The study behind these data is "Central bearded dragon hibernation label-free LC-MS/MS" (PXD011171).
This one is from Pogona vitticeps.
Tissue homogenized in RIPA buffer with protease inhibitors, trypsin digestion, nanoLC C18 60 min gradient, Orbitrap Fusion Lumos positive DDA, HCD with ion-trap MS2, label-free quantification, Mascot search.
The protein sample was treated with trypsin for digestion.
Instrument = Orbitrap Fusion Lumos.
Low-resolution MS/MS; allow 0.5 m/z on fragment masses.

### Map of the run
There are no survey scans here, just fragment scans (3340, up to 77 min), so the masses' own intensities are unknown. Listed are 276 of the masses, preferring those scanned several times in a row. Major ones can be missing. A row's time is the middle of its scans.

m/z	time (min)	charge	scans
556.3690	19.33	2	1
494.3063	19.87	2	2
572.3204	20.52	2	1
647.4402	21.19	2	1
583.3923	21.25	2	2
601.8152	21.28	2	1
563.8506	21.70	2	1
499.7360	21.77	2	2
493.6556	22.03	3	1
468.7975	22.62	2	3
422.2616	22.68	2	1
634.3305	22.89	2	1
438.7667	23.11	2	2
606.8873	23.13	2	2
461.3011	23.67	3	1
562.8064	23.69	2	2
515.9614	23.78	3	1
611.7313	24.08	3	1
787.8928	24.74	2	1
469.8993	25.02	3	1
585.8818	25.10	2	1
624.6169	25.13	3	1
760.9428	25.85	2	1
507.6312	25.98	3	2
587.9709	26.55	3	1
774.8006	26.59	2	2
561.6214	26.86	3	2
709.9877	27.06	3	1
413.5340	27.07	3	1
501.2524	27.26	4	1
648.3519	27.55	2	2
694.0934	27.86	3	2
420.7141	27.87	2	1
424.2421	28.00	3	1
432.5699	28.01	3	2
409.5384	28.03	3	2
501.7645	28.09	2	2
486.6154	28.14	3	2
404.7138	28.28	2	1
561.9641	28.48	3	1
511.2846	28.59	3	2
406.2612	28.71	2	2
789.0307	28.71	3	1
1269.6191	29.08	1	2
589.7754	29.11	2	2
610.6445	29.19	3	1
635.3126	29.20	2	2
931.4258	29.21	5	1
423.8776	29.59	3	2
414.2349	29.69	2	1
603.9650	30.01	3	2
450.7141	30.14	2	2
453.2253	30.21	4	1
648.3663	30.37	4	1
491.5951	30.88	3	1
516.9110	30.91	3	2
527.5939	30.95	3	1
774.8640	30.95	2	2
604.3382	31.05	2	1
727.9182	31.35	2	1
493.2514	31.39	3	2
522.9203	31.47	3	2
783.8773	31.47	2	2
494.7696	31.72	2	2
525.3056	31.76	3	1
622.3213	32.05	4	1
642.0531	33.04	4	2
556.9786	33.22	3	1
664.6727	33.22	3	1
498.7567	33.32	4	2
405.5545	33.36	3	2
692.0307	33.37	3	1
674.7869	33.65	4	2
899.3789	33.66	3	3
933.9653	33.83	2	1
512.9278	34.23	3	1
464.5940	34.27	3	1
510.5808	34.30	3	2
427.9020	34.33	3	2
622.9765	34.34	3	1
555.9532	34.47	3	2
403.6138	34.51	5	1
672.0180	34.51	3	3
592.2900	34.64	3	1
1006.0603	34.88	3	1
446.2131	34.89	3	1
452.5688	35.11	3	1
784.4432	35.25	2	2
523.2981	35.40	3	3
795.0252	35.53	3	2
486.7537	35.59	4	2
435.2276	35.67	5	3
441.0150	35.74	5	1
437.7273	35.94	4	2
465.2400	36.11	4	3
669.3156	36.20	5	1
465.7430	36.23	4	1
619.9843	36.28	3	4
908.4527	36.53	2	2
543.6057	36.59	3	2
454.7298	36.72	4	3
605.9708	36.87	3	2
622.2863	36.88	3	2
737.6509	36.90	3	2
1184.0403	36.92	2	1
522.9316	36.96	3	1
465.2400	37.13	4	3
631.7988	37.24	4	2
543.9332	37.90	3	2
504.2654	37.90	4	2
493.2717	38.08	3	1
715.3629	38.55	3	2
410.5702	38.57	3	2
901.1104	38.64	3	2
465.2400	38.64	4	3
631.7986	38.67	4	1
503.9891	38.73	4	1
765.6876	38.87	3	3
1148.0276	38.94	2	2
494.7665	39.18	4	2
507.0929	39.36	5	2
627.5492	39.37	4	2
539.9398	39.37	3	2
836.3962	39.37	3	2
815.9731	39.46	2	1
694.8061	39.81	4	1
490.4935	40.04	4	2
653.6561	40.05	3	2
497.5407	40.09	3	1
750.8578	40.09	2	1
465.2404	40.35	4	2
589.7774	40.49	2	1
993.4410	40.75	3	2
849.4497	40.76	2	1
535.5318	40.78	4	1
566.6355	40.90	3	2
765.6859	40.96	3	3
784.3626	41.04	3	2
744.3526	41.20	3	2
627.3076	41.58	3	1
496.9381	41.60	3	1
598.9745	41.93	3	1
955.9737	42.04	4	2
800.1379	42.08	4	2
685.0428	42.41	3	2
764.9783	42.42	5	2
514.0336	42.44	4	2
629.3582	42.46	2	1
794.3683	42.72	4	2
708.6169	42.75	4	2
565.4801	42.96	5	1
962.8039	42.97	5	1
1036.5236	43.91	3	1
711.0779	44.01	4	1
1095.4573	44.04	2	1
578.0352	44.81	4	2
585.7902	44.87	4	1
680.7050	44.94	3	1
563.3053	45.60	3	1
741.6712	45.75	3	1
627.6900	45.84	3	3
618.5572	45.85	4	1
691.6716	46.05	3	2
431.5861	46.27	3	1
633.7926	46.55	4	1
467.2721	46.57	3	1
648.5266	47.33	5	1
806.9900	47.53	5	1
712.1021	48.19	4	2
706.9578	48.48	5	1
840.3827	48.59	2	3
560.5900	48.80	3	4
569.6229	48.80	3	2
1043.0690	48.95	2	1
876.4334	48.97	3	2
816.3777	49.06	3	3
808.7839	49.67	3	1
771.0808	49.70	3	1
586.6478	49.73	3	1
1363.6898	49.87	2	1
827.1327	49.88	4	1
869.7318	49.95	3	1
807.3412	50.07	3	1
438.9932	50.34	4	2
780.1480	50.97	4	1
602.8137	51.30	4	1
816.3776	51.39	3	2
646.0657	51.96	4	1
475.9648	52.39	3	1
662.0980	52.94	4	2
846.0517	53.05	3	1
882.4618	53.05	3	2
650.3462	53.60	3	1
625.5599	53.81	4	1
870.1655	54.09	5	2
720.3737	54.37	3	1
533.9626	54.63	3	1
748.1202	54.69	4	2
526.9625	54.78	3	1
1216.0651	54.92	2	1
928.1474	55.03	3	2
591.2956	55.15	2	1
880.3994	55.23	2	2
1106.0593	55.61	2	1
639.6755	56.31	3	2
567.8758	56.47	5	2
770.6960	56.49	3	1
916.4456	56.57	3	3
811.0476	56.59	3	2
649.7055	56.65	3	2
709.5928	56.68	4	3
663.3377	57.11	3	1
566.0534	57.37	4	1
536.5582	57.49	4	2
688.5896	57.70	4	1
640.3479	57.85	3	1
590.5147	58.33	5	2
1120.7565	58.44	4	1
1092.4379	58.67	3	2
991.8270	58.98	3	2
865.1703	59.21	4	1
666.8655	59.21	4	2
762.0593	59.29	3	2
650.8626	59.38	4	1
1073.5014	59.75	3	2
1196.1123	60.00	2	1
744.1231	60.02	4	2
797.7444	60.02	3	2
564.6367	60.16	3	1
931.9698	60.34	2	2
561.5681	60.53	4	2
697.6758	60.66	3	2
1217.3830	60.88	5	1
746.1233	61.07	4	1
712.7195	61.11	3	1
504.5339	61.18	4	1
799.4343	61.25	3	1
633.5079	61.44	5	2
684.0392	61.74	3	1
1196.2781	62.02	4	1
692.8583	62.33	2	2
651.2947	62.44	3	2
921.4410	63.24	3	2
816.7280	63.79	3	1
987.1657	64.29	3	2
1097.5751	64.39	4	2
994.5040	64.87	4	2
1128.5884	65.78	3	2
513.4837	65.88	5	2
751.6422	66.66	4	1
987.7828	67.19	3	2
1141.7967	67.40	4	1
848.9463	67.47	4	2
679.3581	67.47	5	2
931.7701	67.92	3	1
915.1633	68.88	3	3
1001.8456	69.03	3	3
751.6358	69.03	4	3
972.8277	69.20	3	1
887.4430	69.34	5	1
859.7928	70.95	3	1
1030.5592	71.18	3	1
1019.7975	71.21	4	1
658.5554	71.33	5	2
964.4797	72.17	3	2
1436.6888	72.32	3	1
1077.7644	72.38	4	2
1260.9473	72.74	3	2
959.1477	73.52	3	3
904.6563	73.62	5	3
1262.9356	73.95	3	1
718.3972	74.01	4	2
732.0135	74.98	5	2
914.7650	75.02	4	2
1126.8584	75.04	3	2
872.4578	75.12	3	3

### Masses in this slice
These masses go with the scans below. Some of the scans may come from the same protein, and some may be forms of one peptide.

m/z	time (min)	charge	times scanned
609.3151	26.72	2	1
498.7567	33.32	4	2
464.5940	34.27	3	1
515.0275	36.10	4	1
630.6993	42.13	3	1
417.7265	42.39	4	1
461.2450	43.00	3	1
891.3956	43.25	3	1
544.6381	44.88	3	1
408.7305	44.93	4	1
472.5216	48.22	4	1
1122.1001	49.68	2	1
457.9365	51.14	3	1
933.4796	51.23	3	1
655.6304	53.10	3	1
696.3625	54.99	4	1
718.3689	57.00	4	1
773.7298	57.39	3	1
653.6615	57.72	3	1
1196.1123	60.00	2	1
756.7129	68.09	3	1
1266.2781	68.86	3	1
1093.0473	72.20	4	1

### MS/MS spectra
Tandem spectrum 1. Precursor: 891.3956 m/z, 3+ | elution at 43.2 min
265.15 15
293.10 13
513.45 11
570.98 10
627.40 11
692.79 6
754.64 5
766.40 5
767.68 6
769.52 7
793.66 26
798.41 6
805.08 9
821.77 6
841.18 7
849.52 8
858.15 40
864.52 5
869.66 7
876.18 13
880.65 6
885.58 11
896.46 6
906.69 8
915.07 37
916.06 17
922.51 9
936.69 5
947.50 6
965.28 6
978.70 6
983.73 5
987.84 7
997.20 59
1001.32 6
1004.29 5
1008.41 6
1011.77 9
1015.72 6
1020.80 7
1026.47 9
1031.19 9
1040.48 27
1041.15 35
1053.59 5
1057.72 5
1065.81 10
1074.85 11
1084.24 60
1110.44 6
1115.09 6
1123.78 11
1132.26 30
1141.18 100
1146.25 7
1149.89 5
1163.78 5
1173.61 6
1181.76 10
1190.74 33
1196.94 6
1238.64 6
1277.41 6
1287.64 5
Likeliest peptide: EYVNSSYDESNEDDEIRPVQQR - near certain, 99%
Ion assignments:
627.40  y5
896.46  y7 +IR
570.98  y9++ +DE
692.79  y11++ +ED
793.66  y13++ +SN
858.15  y14++ +E
915.07  y15++ +D
997.20  y16++ +Y
1040.48  y17++ +S
1084.24  y18++ +S
1141.18  y19++ +N
1190.74  y20++ +V
293.10  b2 +EY
766.40  y6-NH3
1238.64  y10-NH3
1132.26  y19-H2O++
1181.76  y20-H2O++
265.15  a2
513.45  y8++ or y4-NH3
885.58  precursor-H2O+++

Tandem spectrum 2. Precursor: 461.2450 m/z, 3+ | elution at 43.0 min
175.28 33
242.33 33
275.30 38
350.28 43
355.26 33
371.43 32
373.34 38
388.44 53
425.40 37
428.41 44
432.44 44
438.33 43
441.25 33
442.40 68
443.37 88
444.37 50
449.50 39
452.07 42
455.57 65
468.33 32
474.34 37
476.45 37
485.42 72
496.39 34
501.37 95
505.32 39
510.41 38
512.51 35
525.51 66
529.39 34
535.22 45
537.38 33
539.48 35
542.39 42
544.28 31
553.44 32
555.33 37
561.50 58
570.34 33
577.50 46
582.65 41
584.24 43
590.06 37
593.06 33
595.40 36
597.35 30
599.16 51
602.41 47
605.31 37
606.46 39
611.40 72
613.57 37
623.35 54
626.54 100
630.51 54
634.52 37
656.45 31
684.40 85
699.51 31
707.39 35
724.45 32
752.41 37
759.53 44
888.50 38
Likeliest peptide: KDESYEELLKK - near certain, 98%
Ion assignments:
275.30  y2 +KK
388.44  y3 +L
501.37  y4 +L
630.51  y5 +E
759.53  y6 +E
505.32  y8++ +SY
373.34  b3 +KDE
623.35  b5 +SY
752.41  b6 +E
441.25  b7++ +E
455.57  precursor-H2O+++

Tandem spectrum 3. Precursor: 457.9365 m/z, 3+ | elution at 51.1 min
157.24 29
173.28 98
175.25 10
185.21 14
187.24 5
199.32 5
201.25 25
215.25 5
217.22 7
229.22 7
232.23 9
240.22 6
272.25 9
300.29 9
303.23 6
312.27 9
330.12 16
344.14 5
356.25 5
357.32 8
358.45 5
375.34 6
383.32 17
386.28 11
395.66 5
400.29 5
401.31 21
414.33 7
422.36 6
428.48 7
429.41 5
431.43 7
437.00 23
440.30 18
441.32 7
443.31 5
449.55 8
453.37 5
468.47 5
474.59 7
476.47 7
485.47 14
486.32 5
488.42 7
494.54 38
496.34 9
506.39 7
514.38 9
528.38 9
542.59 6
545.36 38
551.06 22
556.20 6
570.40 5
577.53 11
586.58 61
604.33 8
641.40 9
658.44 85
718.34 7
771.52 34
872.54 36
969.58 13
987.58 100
Likeliest peptide: SIAIDTIINQKR - near certain, 99%
Ion assignments:
175.25  y1 +R
303.23  y2 +K
431.43  y3 +Q
545.36  y4 +N
658.44  y5 +I
771.52  y6 +I
386.28  y6++
872.54  y7 +T
437.00  y7++
987.58  y8 +D
494.54  y8++
551.06  y9++ +I
586.58  y10++ +A
201.25  b2 +SI
272.25  b3 +A
157.24  y1-H2O
528.38  y4-NH3
641.40  y5-NH3
969.58  y8-H2O
485.47  y8-H2O++
577.53  y10-H2O++
173.28  a2
357.32  a4
330.12  y8+++ or y5++

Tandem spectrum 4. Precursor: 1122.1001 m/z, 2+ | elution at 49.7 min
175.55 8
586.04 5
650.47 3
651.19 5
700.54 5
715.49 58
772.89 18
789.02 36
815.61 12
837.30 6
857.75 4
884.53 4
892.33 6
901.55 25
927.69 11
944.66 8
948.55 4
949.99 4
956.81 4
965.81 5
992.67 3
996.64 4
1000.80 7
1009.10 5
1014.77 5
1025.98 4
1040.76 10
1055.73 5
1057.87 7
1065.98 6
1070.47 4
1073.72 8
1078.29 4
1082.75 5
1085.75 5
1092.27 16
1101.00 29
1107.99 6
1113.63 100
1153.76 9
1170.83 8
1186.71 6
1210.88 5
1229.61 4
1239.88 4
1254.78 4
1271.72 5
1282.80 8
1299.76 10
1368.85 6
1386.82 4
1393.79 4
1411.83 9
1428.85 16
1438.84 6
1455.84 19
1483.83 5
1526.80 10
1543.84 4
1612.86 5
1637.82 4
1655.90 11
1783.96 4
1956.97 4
Likeliest peptide: ILSEKEDEELLRPVTTSQR - near certain, 98%
Ion assignments:
1057.87  y9
1170.83  y10 +L
586.04  y10++
1428.85  y12 +EE
1543.84  y13 +D
772.89  y13++
837.30  y14++ +E
965.81  y16++ +EK
1009.10  y17++ +S
700.54  b6
815.61  b7 +D
1073.72  b9 +EE
1186.71  b10 +L
1455.84  b12 +LR
1040.76  y9-NH3
1153.76  y10-NH3
1411.83  y12-NH3
1526.80  y13-NH3
1655.90  y14-NH3
1783.96  y15-NH3
1055.73  b9-H2O
1438.84  b12-NH3
1271.72  a11
1282.80  b11-NH3 or y11-NH3
1299.76  b11 or y11

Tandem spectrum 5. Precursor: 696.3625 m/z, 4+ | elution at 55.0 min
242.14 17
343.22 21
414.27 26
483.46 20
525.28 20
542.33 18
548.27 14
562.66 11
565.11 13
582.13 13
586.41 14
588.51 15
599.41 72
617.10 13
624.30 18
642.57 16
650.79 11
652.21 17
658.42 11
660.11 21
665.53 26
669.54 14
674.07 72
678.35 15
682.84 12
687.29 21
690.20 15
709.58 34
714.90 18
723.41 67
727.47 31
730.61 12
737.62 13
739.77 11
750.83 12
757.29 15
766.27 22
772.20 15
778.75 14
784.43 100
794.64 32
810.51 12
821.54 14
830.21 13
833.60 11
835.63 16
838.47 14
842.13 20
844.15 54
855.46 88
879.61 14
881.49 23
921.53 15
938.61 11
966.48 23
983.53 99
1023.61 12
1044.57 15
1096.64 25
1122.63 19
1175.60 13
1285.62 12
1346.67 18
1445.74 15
Likeliest peptide: AGIPAQEVKEVYMGNVIQAGQGQAPAR - near certain, 99%
Ion assignments:
343.22  y3 +PAR
414.27  y4 +A
542.33  y5 +Q
599.41  y6 +G
727.47  y7 +Q
784.43  y8 +G
855.46  y9 +A
983.53  y10 +Q
1096.64  y11 +I
242.14  b3 +AGI
1023.61  b10
1122.63  b11 +V
1285.62  b12 +Y
737.62  b14++ +MG
794.64  b15++ +N
844.15  b16++ +V
525.28  y5-NH3
838.47  y9-NH3
966.48  y10-NH3

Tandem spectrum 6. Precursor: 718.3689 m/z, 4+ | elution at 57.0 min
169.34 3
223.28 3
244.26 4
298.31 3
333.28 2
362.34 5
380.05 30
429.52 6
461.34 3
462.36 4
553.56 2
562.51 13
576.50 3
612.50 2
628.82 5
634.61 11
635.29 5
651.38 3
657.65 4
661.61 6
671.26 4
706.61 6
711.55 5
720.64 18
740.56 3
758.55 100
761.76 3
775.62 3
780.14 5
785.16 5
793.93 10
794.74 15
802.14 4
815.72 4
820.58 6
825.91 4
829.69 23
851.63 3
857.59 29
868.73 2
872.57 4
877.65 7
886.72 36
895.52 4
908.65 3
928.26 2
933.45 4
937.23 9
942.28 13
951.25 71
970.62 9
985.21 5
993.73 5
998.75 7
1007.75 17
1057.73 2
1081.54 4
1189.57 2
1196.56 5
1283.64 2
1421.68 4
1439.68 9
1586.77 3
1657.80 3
Likeliest peptide: SYTKSKEAWDSGVFANEIVPVTVSQK - near certain, 99%
Ion assignments:
362.34  y3 +SQK
461.34  y4 +V
562.51  y5 +T
661.61  y6 +V
758.55  y7 +P
380.05  y7++
857.59  y8 +V
429.52  y8++
970.62  y9 +I
794.74  y15++
1081.54  b9
1283.64  b11 +DS
1439.68  b13 +GV
720.64  b13++
1586.77  b14 +F
793.93  b14++
1657.80  b15 +A
829.69  b15++
886.72  b16++ +N
951.25  b17++ +E
634.61  b17+++
1007.75  b18++ +I
740.56  y7-H2O
462.36  b4-H2O
1421.68  b13-H2O
711.55  b13-H2O++
820.58  b15-H2O++
942.28  b17-H2O++
223.28  a2

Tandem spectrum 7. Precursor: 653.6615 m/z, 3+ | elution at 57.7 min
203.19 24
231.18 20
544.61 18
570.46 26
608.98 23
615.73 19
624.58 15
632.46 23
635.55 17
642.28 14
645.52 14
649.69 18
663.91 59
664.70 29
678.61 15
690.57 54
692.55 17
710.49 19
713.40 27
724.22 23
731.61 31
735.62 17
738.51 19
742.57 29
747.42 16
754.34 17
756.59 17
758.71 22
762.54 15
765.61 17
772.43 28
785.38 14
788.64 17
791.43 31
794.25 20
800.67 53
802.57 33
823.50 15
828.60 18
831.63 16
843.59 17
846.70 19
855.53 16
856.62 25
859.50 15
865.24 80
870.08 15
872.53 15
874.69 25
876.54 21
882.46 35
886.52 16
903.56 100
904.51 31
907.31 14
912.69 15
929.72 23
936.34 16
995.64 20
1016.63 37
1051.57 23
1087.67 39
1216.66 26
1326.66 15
Likeliest peptide: TEEGYYEAITAVELKSR - near certain, 99%
Ion assignments:
632.46  y5
731.61  y6 +V
802.57  y7 +A
903.56  y8 +T
1016.63  y9 +I
1087.67  y10 +A
544.61  y10++
1216.66  y11 +E
608.98  y11++
690.57  y12++ +Y
800.67  y14++ +GY
865.24  y15++ +E
929.72  y16++ +E
231.18  b2 +TE
713.40  y6-H2O
886.52  y8-NH3
791.43  y14-H2O++
570.46  b10-H2O++
203.19  a2
785.38  b14++ or y7-NH3
904.51  y8 M+1

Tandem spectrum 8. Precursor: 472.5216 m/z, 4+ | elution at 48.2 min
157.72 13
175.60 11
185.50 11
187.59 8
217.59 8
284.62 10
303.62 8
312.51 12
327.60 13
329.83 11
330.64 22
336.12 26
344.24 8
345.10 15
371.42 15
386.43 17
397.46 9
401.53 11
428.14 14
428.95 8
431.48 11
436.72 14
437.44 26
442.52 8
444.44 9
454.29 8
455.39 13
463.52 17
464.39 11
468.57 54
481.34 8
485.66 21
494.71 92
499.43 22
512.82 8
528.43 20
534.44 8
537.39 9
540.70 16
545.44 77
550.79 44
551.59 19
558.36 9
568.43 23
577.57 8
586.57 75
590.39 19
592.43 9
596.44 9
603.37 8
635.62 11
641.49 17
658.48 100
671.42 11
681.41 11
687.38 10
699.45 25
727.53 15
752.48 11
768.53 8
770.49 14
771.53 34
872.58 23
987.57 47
Compared with scan 3, the neutral mass is about 515.27 Da heavier. The peaks in common include that scan's y5, y6, y6++, y7, y8, y8++, y9++ and y10++.
Likeliest peptide: QTGKTSIAIDTIINQKR - near certain, 99%
Ion assignments:
545.44  y4
658.48  y5 +I
771.53  y6 +I
386.43  y6++
872.58  y7 +T
987.57  y8 +D
494.71  y8++
550.79  y9++ +I
586.57  y10++ +A
534.44  y14+++
603.37  b6
699.45  b7-NH3

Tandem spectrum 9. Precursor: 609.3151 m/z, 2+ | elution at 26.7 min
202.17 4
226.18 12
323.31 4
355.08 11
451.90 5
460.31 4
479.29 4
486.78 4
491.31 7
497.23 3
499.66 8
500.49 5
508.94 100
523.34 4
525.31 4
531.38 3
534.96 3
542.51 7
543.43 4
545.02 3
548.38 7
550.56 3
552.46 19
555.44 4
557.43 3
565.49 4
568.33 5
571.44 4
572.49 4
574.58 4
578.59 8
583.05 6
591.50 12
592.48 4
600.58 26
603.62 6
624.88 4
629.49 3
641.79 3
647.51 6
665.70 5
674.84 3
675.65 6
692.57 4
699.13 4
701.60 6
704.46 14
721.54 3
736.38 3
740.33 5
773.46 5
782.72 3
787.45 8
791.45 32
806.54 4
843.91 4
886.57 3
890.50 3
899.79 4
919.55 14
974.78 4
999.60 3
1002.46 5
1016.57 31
Likeliest peptide: NSPQSGGSLKSR - near certain, 99%
Ion assignments:
647.51  y6
704.46  y7 +G
791.45  y8 +S
919.55  y9 +Q
460.31  y9++
1016.57  y10 +P
508.94  y10++
552.46  y11++ +S
202.17  b2 +NS
571.44  b6
629.49  y6-H2O
773.46  y8-H2O
999.60  y10-NH3
497.23  b5-NH3
600.58  precursor-H2O++

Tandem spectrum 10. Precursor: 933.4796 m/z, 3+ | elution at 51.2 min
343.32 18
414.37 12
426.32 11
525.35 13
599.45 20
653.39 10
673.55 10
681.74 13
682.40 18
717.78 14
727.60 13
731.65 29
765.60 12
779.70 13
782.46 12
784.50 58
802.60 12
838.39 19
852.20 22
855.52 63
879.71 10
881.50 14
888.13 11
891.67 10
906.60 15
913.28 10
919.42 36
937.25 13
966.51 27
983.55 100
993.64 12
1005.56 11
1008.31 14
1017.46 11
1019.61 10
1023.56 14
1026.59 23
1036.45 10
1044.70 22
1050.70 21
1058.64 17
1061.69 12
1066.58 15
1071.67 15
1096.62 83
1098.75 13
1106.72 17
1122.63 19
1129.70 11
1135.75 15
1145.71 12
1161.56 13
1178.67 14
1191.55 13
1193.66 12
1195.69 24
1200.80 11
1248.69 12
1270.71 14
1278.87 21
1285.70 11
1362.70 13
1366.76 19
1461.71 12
Compared with scan 5, this peptide measures about 16.00 Da heavier. The peaks in common include that scan's b12, y3, y4, y6, y8, y9, y10 and y11. Shifted by that mass, divided by the ion's charge: that scan's b15++ to 802.60, b16++ to 852.20.
Likeliest peptide: AGIPAQEVKEVYM[Oxidation]GNVIQAGQGQAPAR - near certain, 99%
Ion assignments:
343.32  y3 +PAR
414.37  y4 +A
599.45  y6 +GQ
784.50  y8 +GQ
855.52  y9 +A
983.55  y10 +Q
1096.62  y11 +I
1195.69  y12 +V
1366.76  y14 +GN
1066.58  y20++
1023.56  b10
1122.63  b11 +V
1285.70  b12 +Y
802.60  b15++ +M[Oxidation]GN
852.20  b16++ +V
525.35  y5-NH3
966.51  y10-NH3
1178.67  y12-NH3
1005.56  b10-H2O

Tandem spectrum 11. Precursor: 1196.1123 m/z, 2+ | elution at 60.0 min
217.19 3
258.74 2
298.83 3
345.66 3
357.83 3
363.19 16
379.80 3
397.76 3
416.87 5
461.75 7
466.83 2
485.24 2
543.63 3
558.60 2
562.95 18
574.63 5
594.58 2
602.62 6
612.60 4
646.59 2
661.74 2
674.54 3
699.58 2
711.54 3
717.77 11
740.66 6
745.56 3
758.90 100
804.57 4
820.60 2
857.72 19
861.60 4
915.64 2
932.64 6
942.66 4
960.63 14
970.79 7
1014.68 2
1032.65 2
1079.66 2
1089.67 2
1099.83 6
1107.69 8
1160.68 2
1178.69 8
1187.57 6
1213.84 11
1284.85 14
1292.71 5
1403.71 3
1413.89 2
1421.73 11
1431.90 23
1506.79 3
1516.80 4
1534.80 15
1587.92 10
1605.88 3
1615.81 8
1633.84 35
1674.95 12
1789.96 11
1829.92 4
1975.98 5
Against scan 6, the neutral mass is about 479.24 Da lighter. Shared peaks include that scan's y6, y7, y8 and y9. Moved by the same mass: scan 6's b9 to 602.62 (b5 here), b11 to 804.57 (b7 here), b13 to 960.63 (b9 here), b14 to 1107.69 (b10 here), b15 to 1178.69 (b11 here).
Likeliest peptide: SKEAWDSGVFANEIVPVTVSQK - near certain, 99%
Ion assignments:
661.74  y6
758.90  y7 +P
857.72  y8 +V
970.79  y9 +I
1099.83  y10 +E
1213.84  y11 +N
1284.85  y12 +A
1431.90  y13 +F
1587.92  y15 +GV
1674.95  y16 +S
1789.96  y17 +D
1975.98  y18 +W
602.62  b5
717.77  b6 +D
804.57  b7 +S
861.60  b8 +G
960.63  b9 +V
1107.69  b10 +F
1178.69  b11 +A
1292.71  b12 +N
1421.73  b13 +E
1534.80  b14 +I
1633.84  b15 +V
1829.92  b17 +PV
740.66  y7-H2O
1413.89  y13-H2O
699.58  b6-H2O
942.66  b9-H2O
1089.67  b10-H2O
1160.68  b11-H2O
1403.71  b13-H2O
1516.80  b14-H2O
1615.81  b15-H2O
574.63  a5
932.64  a9
1506.79  a14
1605.88  a15

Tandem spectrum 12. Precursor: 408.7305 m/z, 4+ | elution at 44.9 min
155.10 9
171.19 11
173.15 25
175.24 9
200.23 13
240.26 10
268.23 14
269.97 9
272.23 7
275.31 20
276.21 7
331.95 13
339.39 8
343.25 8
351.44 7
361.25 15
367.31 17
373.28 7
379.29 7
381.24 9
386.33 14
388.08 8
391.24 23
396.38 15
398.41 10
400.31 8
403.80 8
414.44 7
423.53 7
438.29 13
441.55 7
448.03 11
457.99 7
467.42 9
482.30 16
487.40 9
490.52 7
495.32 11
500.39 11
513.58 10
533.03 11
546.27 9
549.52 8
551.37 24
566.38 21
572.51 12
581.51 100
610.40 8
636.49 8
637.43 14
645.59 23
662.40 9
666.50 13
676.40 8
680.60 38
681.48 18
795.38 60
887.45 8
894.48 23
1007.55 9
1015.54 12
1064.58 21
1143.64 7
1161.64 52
Likeliest peptide: TAVAKPGLVDEFEKK - near certain, 99%
Ion assignments:
275.31  y2 +KK
551.37  y4 +FE
795.38  y6 +DE
398.41  y6++
894.48  y7 +V
448.03  y7++
1007.55  y8 +L
1064.58  y9 +G
533.03  y9++
1161.64  y10 +P
581.51  y10++
388.08  y10+++
645.59  y11++ +K
487.40  y13+++ +VA
173.15  b2 +TA
272.23  b3 +V
343.25  b4 +A
662.40  y5-H2O
1143.64  y10-H2O
572.51  y10-H2O++
636.49  y11-H2O++
155.10  b2-H2O
680.60  y12++ or y5

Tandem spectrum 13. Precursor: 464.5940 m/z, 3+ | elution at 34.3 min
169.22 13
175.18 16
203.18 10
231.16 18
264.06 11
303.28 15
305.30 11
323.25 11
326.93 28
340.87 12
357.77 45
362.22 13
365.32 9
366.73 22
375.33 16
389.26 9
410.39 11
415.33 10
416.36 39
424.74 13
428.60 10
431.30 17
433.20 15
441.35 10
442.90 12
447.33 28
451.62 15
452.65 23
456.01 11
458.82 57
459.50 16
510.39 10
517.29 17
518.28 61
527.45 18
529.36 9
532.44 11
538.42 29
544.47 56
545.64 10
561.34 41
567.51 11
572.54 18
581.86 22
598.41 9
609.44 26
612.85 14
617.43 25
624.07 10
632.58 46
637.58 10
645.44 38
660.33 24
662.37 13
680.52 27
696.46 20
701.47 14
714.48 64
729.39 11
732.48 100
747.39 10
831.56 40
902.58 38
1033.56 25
Likeliest peptide: KTEMAVSTQIKR - near certain, 99%
Ion assignments:
175.18  y1 +R
303.28  y2 +K
416.36  y3 +I
544.47  y4 +Q
645.44  y5 +T
323.25  y5++
732.48  y6 +S
366.73  y6++
831.56  y7 +V
902.58  y8 +A
1033.56  y9 +M
517.29  y9++
581.86  y10++ +E
632.58  y11++ +T
561.34  b5
660.33  b6 +V
747.39  b7 +S
424.74  b8++ +T
609.44  b11++ +QIK
357.77  y6-H2O++
729.39  b7-H2O
365.32  b7-H2O++
458.82  precursor-H2O+++
545.64  y4 M+1

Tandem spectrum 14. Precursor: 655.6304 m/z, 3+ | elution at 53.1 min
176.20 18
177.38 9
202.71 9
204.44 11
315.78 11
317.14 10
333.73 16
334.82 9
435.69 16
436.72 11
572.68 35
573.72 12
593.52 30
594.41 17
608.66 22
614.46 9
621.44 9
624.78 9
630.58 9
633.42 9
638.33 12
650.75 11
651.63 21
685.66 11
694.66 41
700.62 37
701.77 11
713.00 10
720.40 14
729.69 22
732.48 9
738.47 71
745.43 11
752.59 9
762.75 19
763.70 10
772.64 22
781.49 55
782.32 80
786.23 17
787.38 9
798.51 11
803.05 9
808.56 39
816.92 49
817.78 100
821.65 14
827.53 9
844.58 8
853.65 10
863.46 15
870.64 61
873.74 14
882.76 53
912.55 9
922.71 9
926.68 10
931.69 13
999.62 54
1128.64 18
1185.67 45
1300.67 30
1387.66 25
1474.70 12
Likeliest peptide: NSMASSSDGEEGLQHFLR - near certain, 99%
Ion assignments:
700.62  y5
870.64  y7 +GL
999.62  y8 +E
1128.64  y9 +E
1185.67  y10 +G
593.52  y10++
1300.67  y11 +D
650.75  y11++
1387.66  y12 +S
694.66  y12++
1474.70  y13 +S
781.49  y14++ +S
816.92  y15++ +A
882.76  y16++ +M
633.42  b13++
701.77  y5 M+1

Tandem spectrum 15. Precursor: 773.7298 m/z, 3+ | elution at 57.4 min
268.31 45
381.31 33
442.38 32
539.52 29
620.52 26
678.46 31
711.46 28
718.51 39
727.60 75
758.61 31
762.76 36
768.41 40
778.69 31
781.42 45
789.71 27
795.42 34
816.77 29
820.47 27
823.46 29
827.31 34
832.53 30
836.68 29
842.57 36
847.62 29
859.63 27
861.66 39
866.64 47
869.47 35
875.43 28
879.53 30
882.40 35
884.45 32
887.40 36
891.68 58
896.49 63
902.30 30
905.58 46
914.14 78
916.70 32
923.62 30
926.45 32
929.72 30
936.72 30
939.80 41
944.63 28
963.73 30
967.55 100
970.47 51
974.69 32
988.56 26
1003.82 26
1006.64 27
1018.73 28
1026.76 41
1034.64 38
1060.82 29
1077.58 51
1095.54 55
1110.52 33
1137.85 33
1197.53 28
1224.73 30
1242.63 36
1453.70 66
Likeliest peptide: PGLLLGDEAPNFQADTTHGPIR - near certain, 99%
Ion assignments:
442.38  y4
781.42  y7 +TTH
896.49  y8 +D
967.55  y9 +A
1095.54  y10 +Q
1242.63  y11 +F
1453.70  y13 +PN
727.60  y13++
762.76  y14++ +A
827.31  y15++ +E
970.47  y18++ +LGD
1026.76  y19++ +L
268.31  b3 +PGL
381.31  b4 +L
795.42  b8
1077.58  b11 +APN
539.52  b11++
1224.73  b12 +F
820.47  b16++
939.80  b18++ +TH

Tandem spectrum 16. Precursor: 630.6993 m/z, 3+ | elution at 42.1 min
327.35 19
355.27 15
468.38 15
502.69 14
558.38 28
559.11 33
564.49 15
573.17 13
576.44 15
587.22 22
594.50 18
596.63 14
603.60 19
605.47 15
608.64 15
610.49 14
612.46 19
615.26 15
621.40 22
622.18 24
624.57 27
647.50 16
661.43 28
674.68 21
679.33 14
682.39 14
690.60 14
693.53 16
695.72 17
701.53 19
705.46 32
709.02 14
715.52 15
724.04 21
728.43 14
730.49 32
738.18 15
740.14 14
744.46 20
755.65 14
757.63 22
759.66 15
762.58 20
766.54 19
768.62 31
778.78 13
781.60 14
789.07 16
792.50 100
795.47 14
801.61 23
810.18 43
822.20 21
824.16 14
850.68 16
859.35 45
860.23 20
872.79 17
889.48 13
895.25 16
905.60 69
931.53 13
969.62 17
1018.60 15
Likeliest peptide: TAVTAVHIQPVQEQIKK - near certain, 99%
Ion assignments:
969.62  y8
674.68  y11++ +HIQ
724.04  y12++ +V
759.66  y13++ +A
810.18  y14++ +T
859.35  y15++ +V
895.25  y16++ +A
1018.60  b10
559.11  b11++ +V
872.79  b16++ or y7

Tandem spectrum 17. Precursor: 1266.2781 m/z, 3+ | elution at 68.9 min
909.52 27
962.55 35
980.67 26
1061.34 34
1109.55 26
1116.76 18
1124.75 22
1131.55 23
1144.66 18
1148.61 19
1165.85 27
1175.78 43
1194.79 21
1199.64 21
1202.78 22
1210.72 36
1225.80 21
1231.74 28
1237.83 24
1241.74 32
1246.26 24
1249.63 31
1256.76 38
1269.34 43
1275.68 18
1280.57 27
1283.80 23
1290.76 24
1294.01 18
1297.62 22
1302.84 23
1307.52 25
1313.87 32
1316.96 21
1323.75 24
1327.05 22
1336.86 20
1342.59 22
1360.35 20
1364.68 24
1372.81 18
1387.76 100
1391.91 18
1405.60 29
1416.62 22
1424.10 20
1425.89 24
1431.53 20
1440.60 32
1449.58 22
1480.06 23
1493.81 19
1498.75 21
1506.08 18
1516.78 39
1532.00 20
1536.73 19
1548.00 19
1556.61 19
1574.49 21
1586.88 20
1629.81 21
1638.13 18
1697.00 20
Likeliest peptide: NVQAEEM[Oxidation]VEFSSGLKGMSLNLEPDNVGVVVFGNDR - very likely, 85%
Ion assignments:
962.55  y9
1175.78  y11 +NV
1290.76  y12 +D
1387.76  y13 +P
1516.78  y14 +E
1629.81  y15 +L
1440.60  y27++
1280.57  b11
1498.75  y14-H2O
1302.84  y25++ or b24-H2O++

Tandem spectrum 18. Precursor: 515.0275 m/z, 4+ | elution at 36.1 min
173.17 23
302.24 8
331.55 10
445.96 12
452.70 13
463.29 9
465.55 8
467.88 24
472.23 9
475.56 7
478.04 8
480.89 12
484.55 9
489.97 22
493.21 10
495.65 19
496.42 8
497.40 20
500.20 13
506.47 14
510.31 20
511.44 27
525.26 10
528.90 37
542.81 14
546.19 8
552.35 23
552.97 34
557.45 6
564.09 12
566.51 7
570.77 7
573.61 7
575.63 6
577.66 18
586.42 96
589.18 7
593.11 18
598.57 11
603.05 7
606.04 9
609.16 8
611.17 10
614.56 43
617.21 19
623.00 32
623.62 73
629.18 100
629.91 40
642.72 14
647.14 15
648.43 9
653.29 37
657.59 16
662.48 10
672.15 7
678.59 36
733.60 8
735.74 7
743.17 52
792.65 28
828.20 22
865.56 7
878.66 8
Likeliest peptide: TAETAVEKTVHVEHPRPR - near certain, 99%
Ion assignments:
525.26  y4
662.48  y5 +H
445.96  y7++ +VE
564.09  y9++ +VH
614.56  y10++ +T
678.59  y11++ +K
743.17  y12++ +E
792.65  y13++ +V
528.90  y13+++
828.20  y14++ +A
878.66  y15++ +T
586.42  y15+++
629.18  y16+++ +E
173.17  b2 +TA
302.24  b3 +E

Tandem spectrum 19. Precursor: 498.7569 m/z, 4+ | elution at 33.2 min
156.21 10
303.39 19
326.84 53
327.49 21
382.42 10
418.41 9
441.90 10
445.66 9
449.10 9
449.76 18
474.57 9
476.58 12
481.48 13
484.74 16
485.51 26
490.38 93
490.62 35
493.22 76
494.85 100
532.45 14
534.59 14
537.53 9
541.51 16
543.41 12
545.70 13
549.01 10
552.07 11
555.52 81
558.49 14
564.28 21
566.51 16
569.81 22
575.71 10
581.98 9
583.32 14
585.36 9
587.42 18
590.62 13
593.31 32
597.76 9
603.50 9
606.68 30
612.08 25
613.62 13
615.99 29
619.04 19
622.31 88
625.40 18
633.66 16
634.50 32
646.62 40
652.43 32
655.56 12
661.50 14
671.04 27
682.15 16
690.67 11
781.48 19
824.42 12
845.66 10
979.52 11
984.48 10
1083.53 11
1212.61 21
Likeliest peptide: QDPVDPEAGSVPDAIRAVR - likely, 65%
Ion assignments:
606.68  y12++
671.04  y13++ +E
622.31  y18+++
555.52  b5
652.43  b6 +P
326.84  b6++
781.48  b7 +E
634.50  b6-H2O
824.42  b16++ or a8

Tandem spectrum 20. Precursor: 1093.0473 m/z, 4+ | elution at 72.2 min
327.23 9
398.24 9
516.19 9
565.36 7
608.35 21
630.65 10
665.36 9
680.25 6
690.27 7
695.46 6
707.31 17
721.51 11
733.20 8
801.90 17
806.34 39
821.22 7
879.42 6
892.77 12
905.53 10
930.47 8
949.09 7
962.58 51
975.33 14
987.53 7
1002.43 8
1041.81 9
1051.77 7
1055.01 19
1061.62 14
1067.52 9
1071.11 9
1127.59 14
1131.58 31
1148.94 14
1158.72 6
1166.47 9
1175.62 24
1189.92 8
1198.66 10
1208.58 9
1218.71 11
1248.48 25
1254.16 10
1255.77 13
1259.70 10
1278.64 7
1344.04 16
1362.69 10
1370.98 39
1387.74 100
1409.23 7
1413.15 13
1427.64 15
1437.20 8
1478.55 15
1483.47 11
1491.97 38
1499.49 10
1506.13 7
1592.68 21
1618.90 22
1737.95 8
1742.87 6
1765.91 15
Against scan 17, the neutral mass is about 572.35 Da heavier. Recurring here: that scan's y9, y11 and y13.
Likeliest peptide: VYGLRNVQAEEMVEFSSGLKGMSLNLEPDNVGVVVFGNDR - very likely, 90%
Ion assignments:
608.35  y5
707.31  y6 +V
806.34  y7 +V
905.53  y8 +V
962.58  y9 +G
1061.62  y10 +V
1175.62  y11 +N
1387.74  y13 +PD
1189.92  y33+++
930.47  b8
1259.70  b11 +AEE
630.65  b11++
1618.90  b14 +MVE
1765.91  b15 +F
1370.98  b25++
1427.64  b26++ +L
1491.97  b27++ +E
690.27  y6-NH3
1158.72  y11-NH3
1362.69  a12
1737.95  a15

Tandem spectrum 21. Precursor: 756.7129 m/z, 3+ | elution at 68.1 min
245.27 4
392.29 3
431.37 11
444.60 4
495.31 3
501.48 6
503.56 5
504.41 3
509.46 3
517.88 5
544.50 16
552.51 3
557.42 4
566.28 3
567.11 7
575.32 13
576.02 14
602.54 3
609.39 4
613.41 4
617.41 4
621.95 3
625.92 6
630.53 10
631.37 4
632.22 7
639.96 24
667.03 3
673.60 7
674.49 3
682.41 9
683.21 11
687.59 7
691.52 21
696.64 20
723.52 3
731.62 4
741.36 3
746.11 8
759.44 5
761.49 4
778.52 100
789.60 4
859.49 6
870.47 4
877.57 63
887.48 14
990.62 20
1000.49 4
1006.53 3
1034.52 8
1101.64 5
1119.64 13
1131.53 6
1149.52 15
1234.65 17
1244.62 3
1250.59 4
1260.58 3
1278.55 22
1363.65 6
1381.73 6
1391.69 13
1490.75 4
Likeliest peptide: SRKEEQEFDELVSFIQQR - near certain, 98%
Ion assignments:
431.37  y3 +QQR
544.50  y4 +I
778.52  y6 +SF
877.57  y7 +V
990.62  y8 +L
1119.64  y9 +E
1234.65  y10 +D
1381.73  y11 +F
887.48  b7
1034.52  b8 +F
517.88  b8++
1149.52  b9 +D
575.32  b9++
1278.55  b10 +E
639.96  b10++
1391.69  b11 +L
696.64  b11++
1490.75  b12 +V
746.11  b12++
789.60  b13++ +S
761.49  y6-NH3
1101.64  y9-H2O
682.41  y11-H2O++
741.36  b6-NH3
870.47  b7-NH3
1131.53  b9-H2O
566.28  b9-H2O++
1260.58  b10-H2O
1006.53  a8
691.52  y5 or y11++

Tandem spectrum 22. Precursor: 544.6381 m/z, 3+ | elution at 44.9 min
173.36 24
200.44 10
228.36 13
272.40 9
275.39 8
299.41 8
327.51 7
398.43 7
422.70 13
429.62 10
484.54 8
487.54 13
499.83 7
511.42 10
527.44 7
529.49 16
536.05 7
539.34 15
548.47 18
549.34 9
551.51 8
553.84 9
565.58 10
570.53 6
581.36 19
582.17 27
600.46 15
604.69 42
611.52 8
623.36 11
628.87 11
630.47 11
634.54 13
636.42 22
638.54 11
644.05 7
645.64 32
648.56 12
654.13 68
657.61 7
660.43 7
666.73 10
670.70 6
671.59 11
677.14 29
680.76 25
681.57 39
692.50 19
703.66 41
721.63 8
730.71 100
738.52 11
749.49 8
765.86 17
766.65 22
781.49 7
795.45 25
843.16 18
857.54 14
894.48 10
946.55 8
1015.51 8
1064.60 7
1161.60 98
Same neutral mass as scan 12, in a different charge state and at about the same time. The peaks in common include scan 12's y6, y6++, y7, y9, y10, y10++, y11++ and y13+++.
Likeliest peptide: TAVAKPGLVDEFEKK - near certain, 99%
Ion assignments:
275.39  y2 +KK
551.51  y4 +FE
795.45  y6 +DE
398.43  y6++
894.48  y7 +V
1064.60  y9 +GL
1161.60  y10 +P
581.36  y10++
645.64  y11++ +K
730.71  y13++ +VA
487.54  y13+++
511.42  y14+++ +A
173.36  b2 +TA
272.40  b3 +V
738.52  b8
670.70  b13-H2O++

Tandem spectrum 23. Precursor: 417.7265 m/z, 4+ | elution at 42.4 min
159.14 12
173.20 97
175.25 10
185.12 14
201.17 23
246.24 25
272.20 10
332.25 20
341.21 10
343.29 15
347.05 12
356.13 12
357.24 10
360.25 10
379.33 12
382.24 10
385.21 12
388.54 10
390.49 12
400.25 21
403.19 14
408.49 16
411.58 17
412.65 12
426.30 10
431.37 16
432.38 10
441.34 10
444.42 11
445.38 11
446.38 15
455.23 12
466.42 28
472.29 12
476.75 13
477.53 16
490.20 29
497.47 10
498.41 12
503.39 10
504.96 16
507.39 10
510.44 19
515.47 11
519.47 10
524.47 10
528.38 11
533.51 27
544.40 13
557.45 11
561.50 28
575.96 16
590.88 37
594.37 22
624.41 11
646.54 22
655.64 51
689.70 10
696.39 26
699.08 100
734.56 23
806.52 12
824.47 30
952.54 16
Likeliest peptide: SLASEDIKKSYAEVK - near certain, 99%
Ion assignments:
246.24  y2 +VK
446.38  y4 +AE
696.39  y6 +SY
824.47  y7 +K
952.54  y8 +K
476.75  y8++
533.51  y9++ +I
590.88  y10++ +D
655.64  y11++ +E
699.08  y12++ +S
734.56  y13++ +A
201.17  b2 +SL
272.20  b3 +A
341.21  b4-H2O
173.20  a2

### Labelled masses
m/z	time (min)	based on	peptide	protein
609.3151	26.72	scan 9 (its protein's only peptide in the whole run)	NSPQSGGSLKSR	ZC2HC1A (rests on one peptide)
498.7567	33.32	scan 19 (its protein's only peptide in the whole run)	QDPVDPEAGSVPDAIRAVR (uncertain)	LOW QUALITY PROTEIN: uncharacterized protein (A0ABM5FTV9), if the peptide is right (rests on one peptide)
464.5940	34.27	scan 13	KTEMAVSTQIKR	TTN
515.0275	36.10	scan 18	TAETAVEKTVHVEHPRPR	TTN
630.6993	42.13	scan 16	TAVTAVHIQPVQEQIKK	TTN
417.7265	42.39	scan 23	SLASEDIKKSYAEVK	TTN
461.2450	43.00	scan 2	KDESYEELLKK	TTN
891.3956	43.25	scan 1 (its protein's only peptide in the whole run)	EYVNSSYDESNEDDEIRPVQQR	ATAD1 (rests on one peptide)
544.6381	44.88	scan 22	TAVAKPGLVDEFEKK	ATP5PD
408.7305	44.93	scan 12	TAVAKPGLVDEFEKK	ATP5PD
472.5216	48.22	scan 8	QTGKTSIAIDTIINQKR	ATP5F1A
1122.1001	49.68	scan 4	ILSEKEDEELLRPVTTSQR	TTN
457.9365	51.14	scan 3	SIAIDTIINQKR	ATP5F1A
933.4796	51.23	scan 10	AGIPAQEVKEVYM[Oxidation]GNVIQAGQGQAPAR	ACAT1
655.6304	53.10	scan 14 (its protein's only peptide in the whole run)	NSMASSSDGEEGLQHFLR	POPDC1 (rests on one peptide)
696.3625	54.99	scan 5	AGIPAQEVKEVYMGNVIQAGQGQAPAR	ACAT1
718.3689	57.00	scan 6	SYTKSKEAWDSGVFANEIVPVTVSQK	ACAT1
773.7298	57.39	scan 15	PGLLLGDEAPNFQADTTHGPIR	PRDX6
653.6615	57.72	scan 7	TEEGYYEAITAVELKSR	TTN
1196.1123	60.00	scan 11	SKEAWDSGVFANEIVPVTVSQK	ACAT1
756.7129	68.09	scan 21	SRKEEQEFDELVSFIQQR	TTN
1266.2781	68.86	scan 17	NVQAEEM[Oxidation]VEFSSGLKGMSLNLEPDNVGVVVFGNDR	ATP5F1A
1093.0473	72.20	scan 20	VYGLRNVQAEEMVEFSSGLKGMSLNLEPDNVGVVVFGNDR	ATP5F1A

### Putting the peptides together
- Scans 2, 4, 7, 13, 16, 18, 21 and 23: 8 peptides of Titin (TTN, A0ABM5EUM0). These scans cover residues 463-479, 746-775, 1951-1967, 1969-1979, 9824-9841, 34272-34290 and 34930-34944 of its 35318 residues.
- Scans 3, 8, 17 and 20: 4 peptides of ATP synthase subunit alpha (ATP5F1A, A0ABM5FUJ3). These scans cover residues 84-123 and 215-231 of its 553 residues.
- Scans 5, 6, 10 and 11: 3 peptides of acetyl-CoA C-acetyltransferase (ACAT1, A0A6J0UHU2). These scans cover residues 68-94 and 207-232 of its 416 residues.